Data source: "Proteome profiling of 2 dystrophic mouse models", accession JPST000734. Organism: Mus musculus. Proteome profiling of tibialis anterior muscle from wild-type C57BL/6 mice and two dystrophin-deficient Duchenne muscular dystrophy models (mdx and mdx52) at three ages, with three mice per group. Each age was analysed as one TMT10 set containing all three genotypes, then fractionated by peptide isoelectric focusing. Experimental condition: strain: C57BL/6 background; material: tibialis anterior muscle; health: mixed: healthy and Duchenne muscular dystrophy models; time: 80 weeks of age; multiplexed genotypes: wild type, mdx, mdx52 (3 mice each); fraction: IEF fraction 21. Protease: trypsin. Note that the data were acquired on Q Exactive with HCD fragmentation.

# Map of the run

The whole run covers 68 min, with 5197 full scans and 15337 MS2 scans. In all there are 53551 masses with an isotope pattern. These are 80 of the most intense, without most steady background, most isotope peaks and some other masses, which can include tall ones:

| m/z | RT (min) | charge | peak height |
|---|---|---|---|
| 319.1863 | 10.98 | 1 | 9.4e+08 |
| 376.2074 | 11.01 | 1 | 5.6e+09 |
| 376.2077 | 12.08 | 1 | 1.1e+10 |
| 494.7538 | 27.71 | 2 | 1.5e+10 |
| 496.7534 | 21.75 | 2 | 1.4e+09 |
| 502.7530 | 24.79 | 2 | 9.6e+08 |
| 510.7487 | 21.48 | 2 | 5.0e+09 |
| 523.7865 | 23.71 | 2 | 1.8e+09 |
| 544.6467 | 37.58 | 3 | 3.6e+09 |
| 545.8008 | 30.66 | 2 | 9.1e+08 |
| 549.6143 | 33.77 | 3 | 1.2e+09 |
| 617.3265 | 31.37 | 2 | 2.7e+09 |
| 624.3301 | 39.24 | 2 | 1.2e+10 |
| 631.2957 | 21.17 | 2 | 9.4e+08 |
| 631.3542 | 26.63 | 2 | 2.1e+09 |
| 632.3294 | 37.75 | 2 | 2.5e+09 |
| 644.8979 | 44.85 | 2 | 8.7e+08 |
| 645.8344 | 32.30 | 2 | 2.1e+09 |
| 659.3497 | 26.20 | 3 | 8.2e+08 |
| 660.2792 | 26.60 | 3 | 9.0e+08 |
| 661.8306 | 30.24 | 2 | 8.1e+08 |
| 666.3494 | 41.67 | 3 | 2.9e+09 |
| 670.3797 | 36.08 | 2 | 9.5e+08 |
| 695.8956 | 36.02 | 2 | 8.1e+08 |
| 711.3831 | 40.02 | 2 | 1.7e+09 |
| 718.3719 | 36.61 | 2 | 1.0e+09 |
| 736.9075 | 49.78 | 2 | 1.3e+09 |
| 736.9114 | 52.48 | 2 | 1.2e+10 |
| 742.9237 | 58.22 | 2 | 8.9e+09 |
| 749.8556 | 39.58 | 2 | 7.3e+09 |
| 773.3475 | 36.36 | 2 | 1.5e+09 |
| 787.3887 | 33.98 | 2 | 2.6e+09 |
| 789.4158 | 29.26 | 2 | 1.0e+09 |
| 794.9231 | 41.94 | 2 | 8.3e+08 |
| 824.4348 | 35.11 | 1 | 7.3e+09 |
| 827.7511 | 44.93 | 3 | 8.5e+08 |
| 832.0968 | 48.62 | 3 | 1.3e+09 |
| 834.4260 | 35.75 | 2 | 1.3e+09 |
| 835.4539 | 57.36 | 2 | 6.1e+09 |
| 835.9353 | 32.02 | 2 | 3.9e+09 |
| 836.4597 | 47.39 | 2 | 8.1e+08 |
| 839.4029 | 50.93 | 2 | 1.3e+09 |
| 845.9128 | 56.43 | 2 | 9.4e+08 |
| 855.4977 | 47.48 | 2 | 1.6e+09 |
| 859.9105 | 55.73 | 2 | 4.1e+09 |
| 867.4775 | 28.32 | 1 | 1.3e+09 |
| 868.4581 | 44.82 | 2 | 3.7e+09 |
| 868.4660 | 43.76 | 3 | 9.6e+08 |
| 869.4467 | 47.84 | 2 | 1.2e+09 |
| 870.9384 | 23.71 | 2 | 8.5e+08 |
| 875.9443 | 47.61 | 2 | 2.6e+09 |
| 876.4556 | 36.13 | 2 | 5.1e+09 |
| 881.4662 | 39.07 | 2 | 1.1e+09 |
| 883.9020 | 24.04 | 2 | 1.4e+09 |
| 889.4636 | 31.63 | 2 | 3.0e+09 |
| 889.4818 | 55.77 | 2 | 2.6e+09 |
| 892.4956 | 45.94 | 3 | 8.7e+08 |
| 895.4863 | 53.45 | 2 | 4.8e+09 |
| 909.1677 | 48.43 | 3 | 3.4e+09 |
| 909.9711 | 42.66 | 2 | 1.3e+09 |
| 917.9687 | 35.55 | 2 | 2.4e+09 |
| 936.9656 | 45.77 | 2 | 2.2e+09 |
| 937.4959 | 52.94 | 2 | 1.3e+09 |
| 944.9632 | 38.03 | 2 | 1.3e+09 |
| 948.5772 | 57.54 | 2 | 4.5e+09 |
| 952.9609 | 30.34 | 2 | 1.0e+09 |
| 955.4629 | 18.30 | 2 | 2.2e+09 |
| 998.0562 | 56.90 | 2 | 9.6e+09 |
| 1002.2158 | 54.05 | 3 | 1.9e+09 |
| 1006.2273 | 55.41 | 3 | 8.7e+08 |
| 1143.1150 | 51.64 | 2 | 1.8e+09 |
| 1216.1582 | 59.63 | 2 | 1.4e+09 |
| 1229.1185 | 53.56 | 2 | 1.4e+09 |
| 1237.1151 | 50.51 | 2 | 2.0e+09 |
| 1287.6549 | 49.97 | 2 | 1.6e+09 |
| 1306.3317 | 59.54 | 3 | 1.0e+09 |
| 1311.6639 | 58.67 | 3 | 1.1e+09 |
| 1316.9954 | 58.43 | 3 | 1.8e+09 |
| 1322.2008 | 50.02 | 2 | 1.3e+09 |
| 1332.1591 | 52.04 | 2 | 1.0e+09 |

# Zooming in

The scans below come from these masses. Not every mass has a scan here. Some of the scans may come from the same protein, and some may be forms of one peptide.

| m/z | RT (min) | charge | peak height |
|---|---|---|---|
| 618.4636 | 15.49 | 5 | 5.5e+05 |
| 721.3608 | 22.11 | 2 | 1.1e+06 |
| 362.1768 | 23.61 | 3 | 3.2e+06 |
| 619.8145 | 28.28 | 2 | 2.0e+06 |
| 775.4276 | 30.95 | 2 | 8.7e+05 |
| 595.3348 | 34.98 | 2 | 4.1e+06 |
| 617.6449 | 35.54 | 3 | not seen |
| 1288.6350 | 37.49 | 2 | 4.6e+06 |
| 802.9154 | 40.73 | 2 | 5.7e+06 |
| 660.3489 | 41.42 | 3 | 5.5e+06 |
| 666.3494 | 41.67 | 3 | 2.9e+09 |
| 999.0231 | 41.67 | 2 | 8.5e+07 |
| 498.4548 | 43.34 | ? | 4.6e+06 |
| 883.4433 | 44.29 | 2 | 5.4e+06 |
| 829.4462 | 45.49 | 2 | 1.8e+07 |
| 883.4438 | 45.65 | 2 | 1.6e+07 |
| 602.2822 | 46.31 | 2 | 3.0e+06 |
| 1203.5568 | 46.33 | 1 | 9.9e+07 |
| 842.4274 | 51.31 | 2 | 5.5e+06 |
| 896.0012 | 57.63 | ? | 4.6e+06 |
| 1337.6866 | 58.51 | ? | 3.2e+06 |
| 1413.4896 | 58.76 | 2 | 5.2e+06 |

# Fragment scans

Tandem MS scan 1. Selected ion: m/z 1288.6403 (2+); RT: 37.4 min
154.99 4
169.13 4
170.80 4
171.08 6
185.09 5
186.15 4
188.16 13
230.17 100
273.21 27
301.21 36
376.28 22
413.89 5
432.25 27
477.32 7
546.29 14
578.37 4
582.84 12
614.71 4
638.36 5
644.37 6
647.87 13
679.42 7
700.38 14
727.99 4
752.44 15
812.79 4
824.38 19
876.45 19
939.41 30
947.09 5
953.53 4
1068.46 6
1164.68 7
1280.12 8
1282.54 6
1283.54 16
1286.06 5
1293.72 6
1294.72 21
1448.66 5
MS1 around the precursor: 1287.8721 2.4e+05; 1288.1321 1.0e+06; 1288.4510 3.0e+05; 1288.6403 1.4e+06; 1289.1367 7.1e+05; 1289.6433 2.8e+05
Hits: {"(tmt)-AMNYDDEVDETREVTTTK(tmt) as its M+1 isotope": 0.99}
Source protein: Titin (Ttn, A2ASS6)
Identified fragments:
tag ion 230.17
b(1) 301.21
b(6) 939.41
a(1) 273.21
b(2) 432.25
y(1) 376.28
y(9) iso1 1294.72
b(5) 824.38
y(13)++ 876.45
b(9) iso1 1283.54
b(3) 546.29
y(4) 679.42
y(8) 1164.68
y(2) 477.32
y(9) 1293.72
b(9) 1282.54
b(7) 1068.46
y(9)-H2O++ 638.36
y(3) 578.37

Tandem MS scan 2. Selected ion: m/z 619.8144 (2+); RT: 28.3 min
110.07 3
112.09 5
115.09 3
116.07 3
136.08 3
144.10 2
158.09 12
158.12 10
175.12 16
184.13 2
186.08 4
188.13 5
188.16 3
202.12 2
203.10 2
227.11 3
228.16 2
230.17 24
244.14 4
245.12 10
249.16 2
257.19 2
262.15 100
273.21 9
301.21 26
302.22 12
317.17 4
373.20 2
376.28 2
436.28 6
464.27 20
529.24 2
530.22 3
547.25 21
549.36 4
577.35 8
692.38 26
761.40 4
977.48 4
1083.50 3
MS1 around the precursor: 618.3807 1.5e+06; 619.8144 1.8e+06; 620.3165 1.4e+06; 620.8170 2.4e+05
Hits: {"(tmt)-AYIDSTD(-h2o)SR": 0.60, "(tmt)-AYIDS(-h2o)TDSR": 0.20, "(tmt)-AYIDST(-h2o)DSR": 0.10}
The fragments leave the site open.
Source protein: Titin (Ttn, A2ASS6)
Identified fragments for the first candidate:
y(2) 262.15
b(1) 301.21
b(4) 692.38
tag ion 230.17
y(5) 547.25
b(2) 464.27
y(1) 175.12
y(1)-NH3 158.09
y(2)-NH3 245.12
a(1) 273.21
b(3) 577.35
a(2) 436.28
imm(R-NH3) 112.09
y(2)-H2O 244.14
b(7) 977.48
b(5)-H2O 761.40
a(3) 549.36
imm(Y) 136.08
y(5)-NH3 530.22
y(5)-H2O 529.24

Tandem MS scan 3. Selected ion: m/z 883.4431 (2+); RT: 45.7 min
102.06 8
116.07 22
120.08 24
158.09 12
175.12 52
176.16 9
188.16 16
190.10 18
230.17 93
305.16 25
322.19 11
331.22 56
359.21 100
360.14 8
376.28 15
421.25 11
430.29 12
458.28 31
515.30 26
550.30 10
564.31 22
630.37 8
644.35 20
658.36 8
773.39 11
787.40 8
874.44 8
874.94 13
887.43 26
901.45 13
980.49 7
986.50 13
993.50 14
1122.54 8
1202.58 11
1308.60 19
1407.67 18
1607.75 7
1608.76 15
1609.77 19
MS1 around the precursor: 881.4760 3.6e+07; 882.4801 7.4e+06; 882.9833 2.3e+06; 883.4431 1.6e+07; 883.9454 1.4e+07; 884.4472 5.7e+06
Hits: {"(tmt)-EVGEENVSEE(me)VFR": 0.75, "(tmt)-EVGEENVSE(me)EVFR": 0.15}
The fragments leave the site open.
Source protein: Histidine rich calcium binding protein (Hrc, G5E8J6)
Identified fragments for the first candidate:
b(1) 359.21
tag ion 230.17
a(1) 331.22
y(1) 175.12
b(2) 458.28
b(6) 887.43
b(3) 515.30
y(2)-NH3 305.16
imm(F) 120.08
y(4) 564.31
b(4) 644.35
y(11) 1308.60
y(12) 1407.67
y(8) 993.50
b(7) 986.50
prec-NH3++ 874.94
y(1)-NH3 158.09
a(2) 430.29
y(3) 421.25
b(9) 1202.58
b(5) 773.39
y(2) 322.19
imm(E) 102.06
y(9) 1122.54
prec-H2O++ 874.44
internal SEE(me) 360.14

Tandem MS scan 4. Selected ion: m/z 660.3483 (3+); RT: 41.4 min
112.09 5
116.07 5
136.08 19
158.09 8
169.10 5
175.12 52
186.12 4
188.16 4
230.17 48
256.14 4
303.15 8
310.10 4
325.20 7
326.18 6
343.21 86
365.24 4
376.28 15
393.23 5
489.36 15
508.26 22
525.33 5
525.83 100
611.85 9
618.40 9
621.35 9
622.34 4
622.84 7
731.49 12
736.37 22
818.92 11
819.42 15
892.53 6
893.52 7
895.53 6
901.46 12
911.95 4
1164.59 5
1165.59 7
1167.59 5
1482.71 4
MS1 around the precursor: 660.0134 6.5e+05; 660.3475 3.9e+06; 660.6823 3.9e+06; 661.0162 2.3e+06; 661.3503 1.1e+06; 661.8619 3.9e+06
Hits: {"(tmt)-YDLDFK(tmt)SPD(-h2o)DPAR": 0.40, "(tmt)-YDLDFK(tmt)SPDD(-h2o)PAR": 0.40, "(tmt)-YDLDFK(tmt)S(-h2o)PDDPAR": 0.05}
The fragments leave the site open.
Source protein: Beta-enolase (Eno3, P21550)
Identified fragments for the first candidate:
y(3) 343.21
y(1) 175.12
tag ion 230.17
b(4) 736.37
b(2) 508.26
imm(Y) 136.08
b(10)++ iso1 819.42
b(10)++ 818.92
b(3) 621.35
b(6)-H2O++ 611.85
y(1)-NH3 158.09
y(3)-H2O 325.20
y(3)-NH3 326.18
b(1) 393.23
internal PA 169.10
imm(R-NH3) 112.09
internal PD(-h2o)D 310.10
a(1) 365.24
y(9)++ 622.34

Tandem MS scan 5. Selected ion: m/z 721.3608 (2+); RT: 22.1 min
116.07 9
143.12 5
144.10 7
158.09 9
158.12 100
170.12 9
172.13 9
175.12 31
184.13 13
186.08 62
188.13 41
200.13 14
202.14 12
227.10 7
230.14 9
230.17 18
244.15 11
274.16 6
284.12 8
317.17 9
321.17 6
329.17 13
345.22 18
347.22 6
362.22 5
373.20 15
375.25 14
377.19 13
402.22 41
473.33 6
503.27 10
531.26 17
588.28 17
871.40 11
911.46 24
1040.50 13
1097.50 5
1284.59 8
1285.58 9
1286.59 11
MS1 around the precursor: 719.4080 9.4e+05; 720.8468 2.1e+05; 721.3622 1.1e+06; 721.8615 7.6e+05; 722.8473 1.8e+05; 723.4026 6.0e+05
Hits: {"(tmt)-GDEGP(ox)P(ox)GPEGLR": 0.70}
Source protein: Collagen alpha-1(VI) chain (Col6a1, Q04857), if the peptide is right
Identified fragments:
b(2) 402.22
y(1) 175.12
y(9) 911.46
y(3) 345.22
tag ion 230.17
b(4) 588.28
b(3) 531.26
y(10) 1040.50
b(7) 871.40
a(3) 503.27
y(1)-NH3 158.09
internal GP(ox)P(ox) 284.12
b(9) 1097.50

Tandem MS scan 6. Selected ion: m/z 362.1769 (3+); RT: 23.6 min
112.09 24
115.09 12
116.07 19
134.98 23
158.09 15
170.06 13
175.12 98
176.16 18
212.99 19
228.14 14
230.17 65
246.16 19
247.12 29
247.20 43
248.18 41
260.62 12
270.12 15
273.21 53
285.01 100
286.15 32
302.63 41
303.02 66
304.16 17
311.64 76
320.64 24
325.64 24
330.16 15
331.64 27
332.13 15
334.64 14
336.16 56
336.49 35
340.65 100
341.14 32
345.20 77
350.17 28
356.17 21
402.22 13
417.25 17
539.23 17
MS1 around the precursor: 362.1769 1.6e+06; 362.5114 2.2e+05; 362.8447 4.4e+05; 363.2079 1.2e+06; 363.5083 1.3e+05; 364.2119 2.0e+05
Hits: {"(tmt)-DGVEIER plus a calcium ion in place of two protons (+37.947 Da), site not determined": 0.90}
Source protein: Titin (Ttn, A2ASS6)
Identified fragments:
y(1) 175.12
b(1) 345.20
tag ion 230.17
y(2)-H2O 286.15
imm(R-NH3) 112.09
prec-H2O+++ 356.17
y(3) 417.25
y(2) 304.16
y(1)-NH3 158.09
b(2) 402.22

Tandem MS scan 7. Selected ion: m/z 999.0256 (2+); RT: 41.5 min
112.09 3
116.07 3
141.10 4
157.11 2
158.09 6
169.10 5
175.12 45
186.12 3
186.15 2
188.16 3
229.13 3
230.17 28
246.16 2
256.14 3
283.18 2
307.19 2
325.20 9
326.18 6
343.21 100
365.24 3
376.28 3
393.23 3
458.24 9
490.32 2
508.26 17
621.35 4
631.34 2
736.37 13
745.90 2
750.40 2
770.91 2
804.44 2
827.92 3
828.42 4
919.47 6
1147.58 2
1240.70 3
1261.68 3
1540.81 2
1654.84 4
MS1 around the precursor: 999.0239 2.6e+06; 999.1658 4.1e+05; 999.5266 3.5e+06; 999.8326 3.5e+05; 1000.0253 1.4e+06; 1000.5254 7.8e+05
Hits: {"(tmt)-YDLDFK(tmt)SPDDPAR": 0.99}
Source protein: Beta-enolase (Eno3, P21550)
Identified fragments:
y(3) 343.21
y(1) 175.12
tag ion 230.17
b(2) 508.26
b(4) 736.37
y(4) 458.24
y(3)-H2O 325.20
y(3)-NH3 326.18
y(1)-NH3 158.09
internal PA 169.10
internal PA-CO 141.10
b(10) 1654.84
b(10)++ iso1 828.42
b(1) 393.23
y(2)-NH3 229.13
a(1) 365.24
imm(R-NH3) 112.09
b(10)++ 827.92
b(6) 1240.70
y(9) 1261.68
y(9)++ 631.34
y(1)-H2O 157.11
y(2) 246.16

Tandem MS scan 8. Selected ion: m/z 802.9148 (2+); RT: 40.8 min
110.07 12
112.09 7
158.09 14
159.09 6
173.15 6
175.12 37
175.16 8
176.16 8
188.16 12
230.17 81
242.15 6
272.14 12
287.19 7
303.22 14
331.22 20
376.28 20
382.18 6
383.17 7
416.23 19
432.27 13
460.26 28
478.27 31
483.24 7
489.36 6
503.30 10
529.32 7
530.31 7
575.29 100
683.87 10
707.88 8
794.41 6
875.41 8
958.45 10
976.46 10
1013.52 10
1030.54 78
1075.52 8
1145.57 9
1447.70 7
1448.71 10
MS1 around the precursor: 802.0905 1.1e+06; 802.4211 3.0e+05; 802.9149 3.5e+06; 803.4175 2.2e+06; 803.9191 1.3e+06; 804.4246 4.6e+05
Hits: {"(tmt)-TEN(deam)GGWTVIQNR": 0.99}
Source protein: Fibrinogen beta chain (Fgb, Q8K0E8)
Identified fragments:
b(3) 575.29
tag ion 230.17
y(9) 1030.54
y(1) 175.12
b(2) 460.26
b(1) 331.22
y(1)-NH3 158.09
a(1) 303.22
a(2) 432.27
y(2)-NH3 272.14
y(9)-NH3 1013.52
b(7) 976.46
b(7)-H2O 958.45
y(10) 1145.57
b(8) 1075.52
b(6) 875.41
imm(R-NH3) 112.09
y(4) 530.31
imm(W) 159.09
internal IQ 242.15

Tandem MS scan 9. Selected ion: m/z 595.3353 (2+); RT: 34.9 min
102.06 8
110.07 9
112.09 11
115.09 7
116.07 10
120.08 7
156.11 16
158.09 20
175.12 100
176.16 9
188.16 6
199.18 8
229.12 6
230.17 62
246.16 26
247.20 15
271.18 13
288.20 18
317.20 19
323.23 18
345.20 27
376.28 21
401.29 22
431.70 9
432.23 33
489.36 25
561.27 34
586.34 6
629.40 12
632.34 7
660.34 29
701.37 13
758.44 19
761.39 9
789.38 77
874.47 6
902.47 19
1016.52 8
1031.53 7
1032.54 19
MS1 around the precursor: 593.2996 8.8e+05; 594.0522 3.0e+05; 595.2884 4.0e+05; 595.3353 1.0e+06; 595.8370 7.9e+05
Hits: {"(tmt)-SDEVEIIR": 0.99}
Source protein: Collagen alpha-1(VI) chain (Col6a1, Q04857)
Identified fragments:
y(1) 175.12
b(5) 789.38
tag ion 230.17
b(3) 561.27
b(2) 432.23
b(4) 660.34
y(3) 401.29
y(1)-NH3 158.09
b(6) 902.47
b(1) 317.20
y(6) 758.44
y(2) 288.20
y(2)-NH3 271.18
y(5) 629.40
imm(R-NH3) 112.09
a(5) 761.39
imm(E) 102.06
a(4) 632.34
a(6) 874.47
prec-H2O++ 586.34
internal EV 229.12

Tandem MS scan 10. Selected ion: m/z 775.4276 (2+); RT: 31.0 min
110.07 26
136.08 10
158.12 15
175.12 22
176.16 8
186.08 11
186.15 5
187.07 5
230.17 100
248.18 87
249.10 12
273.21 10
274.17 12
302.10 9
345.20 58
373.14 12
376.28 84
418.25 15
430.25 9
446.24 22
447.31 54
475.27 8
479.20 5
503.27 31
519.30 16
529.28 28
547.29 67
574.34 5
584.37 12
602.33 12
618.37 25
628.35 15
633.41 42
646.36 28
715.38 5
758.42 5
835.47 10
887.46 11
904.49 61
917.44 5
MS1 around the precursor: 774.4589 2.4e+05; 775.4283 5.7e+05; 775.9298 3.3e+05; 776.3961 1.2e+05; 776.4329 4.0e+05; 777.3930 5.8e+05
Hits: {"(tmt)-DTTVS(-h2o)SDSVAK(tmt)": 0.65, "(tmt)-DTTVSSD(-h2o)SVAK(tmt)": 0.20}
The fragments leave the site open.
Source protein: Titin (Ttn, A2ASS6)
Identified fragments for the first candidate:
tag ion 230.17
y(1) 376.28
b(3) 547.29
y(7) 904.49
b(1) 345.20
y(2) 447.31
y(4) 633.41
b(4) 646.36
b(3)-H2O 529.28
a(4) 618.37
b(2) 446.24
a(3) 519.30
a(2) 418.25
b(4)-H2O 628.35
y(7)-NH3 887.46
y(6) 835.47
b(7) 917.44
b(5) 715.38

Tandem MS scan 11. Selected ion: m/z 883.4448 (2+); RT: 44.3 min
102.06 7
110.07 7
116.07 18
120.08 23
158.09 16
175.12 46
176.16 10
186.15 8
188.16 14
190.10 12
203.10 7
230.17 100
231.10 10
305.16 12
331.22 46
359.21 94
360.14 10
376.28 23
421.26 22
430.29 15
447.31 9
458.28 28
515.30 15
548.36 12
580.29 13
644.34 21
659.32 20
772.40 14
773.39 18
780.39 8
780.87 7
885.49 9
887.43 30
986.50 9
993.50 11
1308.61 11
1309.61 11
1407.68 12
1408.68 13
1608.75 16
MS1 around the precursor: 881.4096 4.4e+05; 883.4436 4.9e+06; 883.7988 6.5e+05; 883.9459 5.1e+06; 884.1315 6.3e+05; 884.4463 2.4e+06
Hits: {"(tmt)-EVGEENVSE(me)EVFR": 0.45, "(tmt)-EVGEENVSEE(me)VFR": 0.45}
The fragments leave the site open.
Source protein: Histidine rich calcium binding protein (Hrc, G5E8J6)
Identified fragments for the first candidate:
tag ion 230.17
b(1) 359.21
a(1) 331.22
y(1) 175.12
b(6) 887.43
b(2) 458.28
imm(F) 120.08
y(3) 421.26
b(4) 644.34
b(5) 773.39
y(1)-NH3 158.09
b(3) 515.30
a(2) 430.29
y(12) iso1 1408.68
y(12) 1407.68
y(2)-NH3 305.16
y(11) iso1 1309.61
y(8) 993.50
y(11) 1308.61
internal SE(me) 231.10
internal SE(me)E 360.14
b(7) 986.50
y(6) 780.39
internal SE(me)-CO 203.10
imm(E) 102.06

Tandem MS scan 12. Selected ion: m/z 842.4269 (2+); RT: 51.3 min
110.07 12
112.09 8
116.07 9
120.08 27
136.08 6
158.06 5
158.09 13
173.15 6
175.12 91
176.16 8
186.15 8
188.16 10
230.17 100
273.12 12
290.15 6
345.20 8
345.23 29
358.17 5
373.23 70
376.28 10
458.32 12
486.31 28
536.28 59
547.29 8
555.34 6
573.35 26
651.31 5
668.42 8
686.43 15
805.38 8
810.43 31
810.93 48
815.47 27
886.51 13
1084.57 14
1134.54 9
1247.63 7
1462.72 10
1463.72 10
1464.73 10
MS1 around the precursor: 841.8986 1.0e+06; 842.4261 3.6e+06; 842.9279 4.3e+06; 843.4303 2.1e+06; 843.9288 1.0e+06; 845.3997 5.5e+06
Hits: {"(tmt)-E(me)ISLEAM(ox)DFVDR": 0.90}
Source protein: Titin (Ttn, A2ASS6)
Identified fragments:
tag ion 230.17
y(1) 175.12
b(1) 373.23
y(4) 536.28
prec-CH4SO++ iso1 810.93
prec-CH4SO++ 810.43
a(1) 345.23
b(2) 486.31
b(5) 815.47
imm(F) 120.08
b(3) 573.35
b(4) 686.43
b(8)-CH4SO 1084.57
b(6) 886.51
y(1)-NH3 158.09
a(2) 458.32
y(2)-NH3 273.12
y(10)-CH4SO 1134.54
imm(R-NH3) 112.09
y(7)-CH4SO 805.38
b(4)-H2O 668.42
y(11)-CH4SO 1247.63
y(2) 290.15
b(3)-H2O 555.34
y(5) 651.31

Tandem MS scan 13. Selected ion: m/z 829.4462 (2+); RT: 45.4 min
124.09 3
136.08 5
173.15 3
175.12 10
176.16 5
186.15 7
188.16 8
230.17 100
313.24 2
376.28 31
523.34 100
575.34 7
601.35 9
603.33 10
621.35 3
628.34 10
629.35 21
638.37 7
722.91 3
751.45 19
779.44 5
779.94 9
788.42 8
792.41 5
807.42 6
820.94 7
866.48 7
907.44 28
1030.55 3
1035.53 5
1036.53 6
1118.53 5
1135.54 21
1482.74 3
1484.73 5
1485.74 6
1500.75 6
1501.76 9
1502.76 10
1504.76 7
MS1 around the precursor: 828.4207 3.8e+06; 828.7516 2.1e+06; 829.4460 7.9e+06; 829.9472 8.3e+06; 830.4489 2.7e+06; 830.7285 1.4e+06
Hits: {"(tmt)-NGK(succ)YDLDFK(tmt)": 0.90}
Source protein: Beta-enolase (Eno3, P21550)
Identified fragments:
y(2) 523.34
tag ion 230.17
y(1) 376.28
b(5) 907.44
b(3) 629.35
b(7) 1135.54
y(4) 751.45
a(3) 601.35
y(3) 638.37
prec-NH3++ 820.94
y(5) 866.48
imm(Y) 136.08
b(7)-NH3 1118.53
b(4) 792.41
y(3)-NH3 621.35

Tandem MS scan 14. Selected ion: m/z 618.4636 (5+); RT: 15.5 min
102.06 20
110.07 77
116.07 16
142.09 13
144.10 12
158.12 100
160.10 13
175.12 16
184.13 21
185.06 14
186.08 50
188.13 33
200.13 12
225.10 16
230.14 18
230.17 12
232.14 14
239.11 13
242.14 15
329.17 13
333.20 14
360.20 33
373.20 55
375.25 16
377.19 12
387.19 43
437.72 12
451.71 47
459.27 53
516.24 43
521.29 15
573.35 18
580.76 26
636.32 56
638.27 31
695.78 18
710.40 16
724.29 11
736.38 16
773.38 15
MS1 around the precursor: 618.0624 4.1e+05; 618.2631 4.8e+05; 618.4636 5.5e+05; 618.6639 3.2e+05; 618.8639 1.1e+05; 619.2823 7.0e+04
Hits: {"(tmt)-YQDHEEEDDGDSDEDSHTHRVQ(deam)GR as its M+2 isotope": 0.45, "(tmt)-YQDHEEEDDGDSDEDSHTHRVQGR as its M+3 isotope": 0.40}
Deamidation and a 13C precursor both add about 1 Da.
Source protein: Histidine rich calcium binding protein (Hrc, G5E8J6)
Identified fragments for the first candidate:
imm(H) 110.07
b(3) 636.32
b(5)++ 451.71
b(6)++ 516.24
b(4)++ 387.19
b(8)++ 638.27
b(7)++ 580.76
imm(E) 102.06
b(9)++ 695.78
y(1) 175.12
y(6)-NH3 736.38
internal SH 225.10
b(2) 521.29
b(4) 773.38
y(2) 232.14
internal HT 239.11
tag ion 230.17
b(10)++ 724.29

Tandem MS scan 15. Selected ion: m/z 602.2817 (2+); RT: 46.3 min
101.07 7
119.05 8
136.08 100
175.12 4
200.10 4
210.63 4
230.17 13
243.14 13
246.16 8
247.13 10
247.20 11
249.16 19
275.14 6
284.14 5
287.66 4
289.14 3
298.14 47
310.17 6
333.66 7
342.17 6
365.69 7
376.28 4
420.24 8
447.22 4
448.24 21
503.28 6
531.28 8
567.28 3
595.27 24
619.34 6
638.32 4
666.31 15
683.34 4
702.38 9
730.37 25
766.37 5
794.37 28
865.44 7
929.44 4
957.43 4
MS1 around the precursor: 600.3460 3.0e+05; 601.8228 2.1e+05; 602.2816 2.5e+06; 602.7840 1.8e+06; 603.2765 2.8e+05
Hits: {"(tmt)-W(diox)M(ox)AQYID": 0.90}
Source protein: Small COPII coat GTPase SAR1B (Sar1b, Q9CQC9)
Identified fragments:
imm(Y) 136.08
b(4) 794.37
b(4)-CH4SO 730.37
b(2) 595.27
b(1) 448.24
b(3) 666.31
tag ion 230.17
y(2) 247.13
b(2)-CH4SO 531.28
a(1) 420.24
imm(Q) 101.07
a(4) 766.37
a(3) 638.32
b(5) 957.43
internal AQ 200.10
a(5) 929.44
a(2) 567.28

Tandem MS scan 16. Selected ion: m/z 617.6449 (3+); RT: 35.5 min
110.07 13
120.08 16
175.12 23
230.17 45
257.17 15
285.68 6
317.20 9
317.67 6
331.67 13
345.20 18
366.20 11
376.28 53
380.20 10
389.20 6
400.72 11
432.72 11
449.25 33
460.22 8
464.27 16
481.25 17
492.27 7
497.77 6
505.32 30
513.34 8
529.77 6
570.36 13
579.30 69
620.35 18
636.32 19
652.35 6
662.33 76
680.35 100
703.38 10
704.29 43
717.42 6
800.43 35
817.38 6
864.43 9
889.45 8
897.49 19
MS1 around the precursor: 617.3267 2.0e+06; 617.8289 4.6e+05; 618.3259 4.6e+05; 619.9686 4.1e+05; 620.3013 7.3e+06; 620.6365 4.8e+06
Hits: {"(tmt)-DDEDISTEFGHK(tmt)": 0.99}
Source protein: Histidine rich calcium binding protein (Hrc, G5E8J6)
Identified fragments:
y(1) 376.28
tag ion 230.17
b(4) 704.29
b(1) 345.20
imm(F) 120.08
y(2)++ 257.17
imm(H) 110.07
y(3) 570.36
a(1) 317.20
y(2) 513.34
b(2) 460.22
y(3)++ 285.68
y(4) 717.42
b(5) 817.38

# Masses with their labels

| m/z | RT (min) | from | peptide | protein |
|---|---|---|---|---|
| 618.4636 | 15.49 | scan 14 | (tmt)-YQDHEEEDDGDSDEDSHTHRVQ(deam)GR as its M+2 isotope (uncertain) | Hrc |
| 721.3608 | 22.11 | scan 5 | (tmt)-GDEGP(ox)P(ox)GPEGLR (uncertain) | Col6a1, if the peptide is right |
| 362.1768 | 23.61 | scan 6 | (tmt)-DGVEIER with a calcium ion in place of two protons (+37.947 Da); the site is not settled | Ttn |
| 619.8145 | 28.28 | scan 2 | (tmt)-AYIDSTD(-h2o)SR (site uncertain) | Ttn |
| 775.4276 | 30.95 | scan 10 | (tmt)-DTTVS(-h2o)SDSVAK(tmt) (site uncertain) | Ttn |
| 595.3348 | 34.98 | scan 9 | (tmt)-SDEVEIIR | Col6a1 |
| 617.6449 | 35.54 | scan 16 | (tmt)-DDEDISTEFGHK(tmt) | Hrc |
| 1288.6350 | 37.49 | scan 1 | (tmt)-AMNYDDEVDETREVTTTK(tmt) as its M+1 isotope | Ttn |
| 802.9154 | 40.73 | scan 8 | (tmt)-TEN(deam)GGWTVIQNR | Fgb |
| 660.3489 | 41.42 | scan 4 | (tmt)-YDLDFK(tmt)SPD(-h2o)DPAR (site uncertain) | Eno3 |
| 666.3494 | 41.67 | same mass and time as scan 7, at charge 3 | (tmt)-YDLDFK(tmt)SPDDPAR | Eno3 |
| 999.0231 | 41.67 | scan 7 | (tmt)-YDLDFK(tmt)SPDDPAR | Eno3 |
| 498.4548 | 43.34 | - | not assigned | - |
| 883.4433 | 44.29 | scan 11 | (tmt)-EVGEENVSE(me)EVFR (site uncertain) | Hrc |
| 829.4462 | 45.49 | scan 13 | (tmt)-NGK(succ)YDLDFK(tmt) | Eno3 |
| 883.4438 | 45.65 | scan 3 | (tmt)-EVGEENVSEE(me)VFR (site uncertain) | Hrc |
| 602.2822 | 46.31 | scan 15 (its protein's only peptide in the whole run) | (tmt)-W(diox)M(ox)AQYID | Sar1b (rests on one peptide) |
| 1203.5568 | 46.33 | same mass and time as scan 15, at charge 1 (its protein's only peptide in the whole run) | (tmt)-W(diox)M(ox)AQYID | Sar1b (rests on one peptide) |
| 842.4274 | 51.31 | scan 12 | (tmt)-E(me)ISLEAM(ox)DFVDR | Ttn |
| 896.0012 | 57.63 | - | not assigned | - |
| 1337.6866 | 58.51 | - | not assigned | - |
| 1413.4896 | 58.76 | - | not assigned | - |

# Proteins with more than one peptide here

- Scans 1, 2, 6, 10 and 12: 5 peptides of Titin (Ttn, A2ASS6). These scans cover residues 28020-28028, 29784-29790, 33010-33027, 33262-33273 and 34649-34659 of its 35213 residues.
- Scans 3, 11, 14 and 16: 3 peptides of Histidine rich calcium binding protein (Hrc, G5E8J6). These scans cover residues 97-109, 238-261 and 469-480 of its 738 residues.
- Scans 4, 7 and 13: 2 peptides of Beta-enolase (Eno3, P21550). These scans cover residues 254-269 of its 434 residues.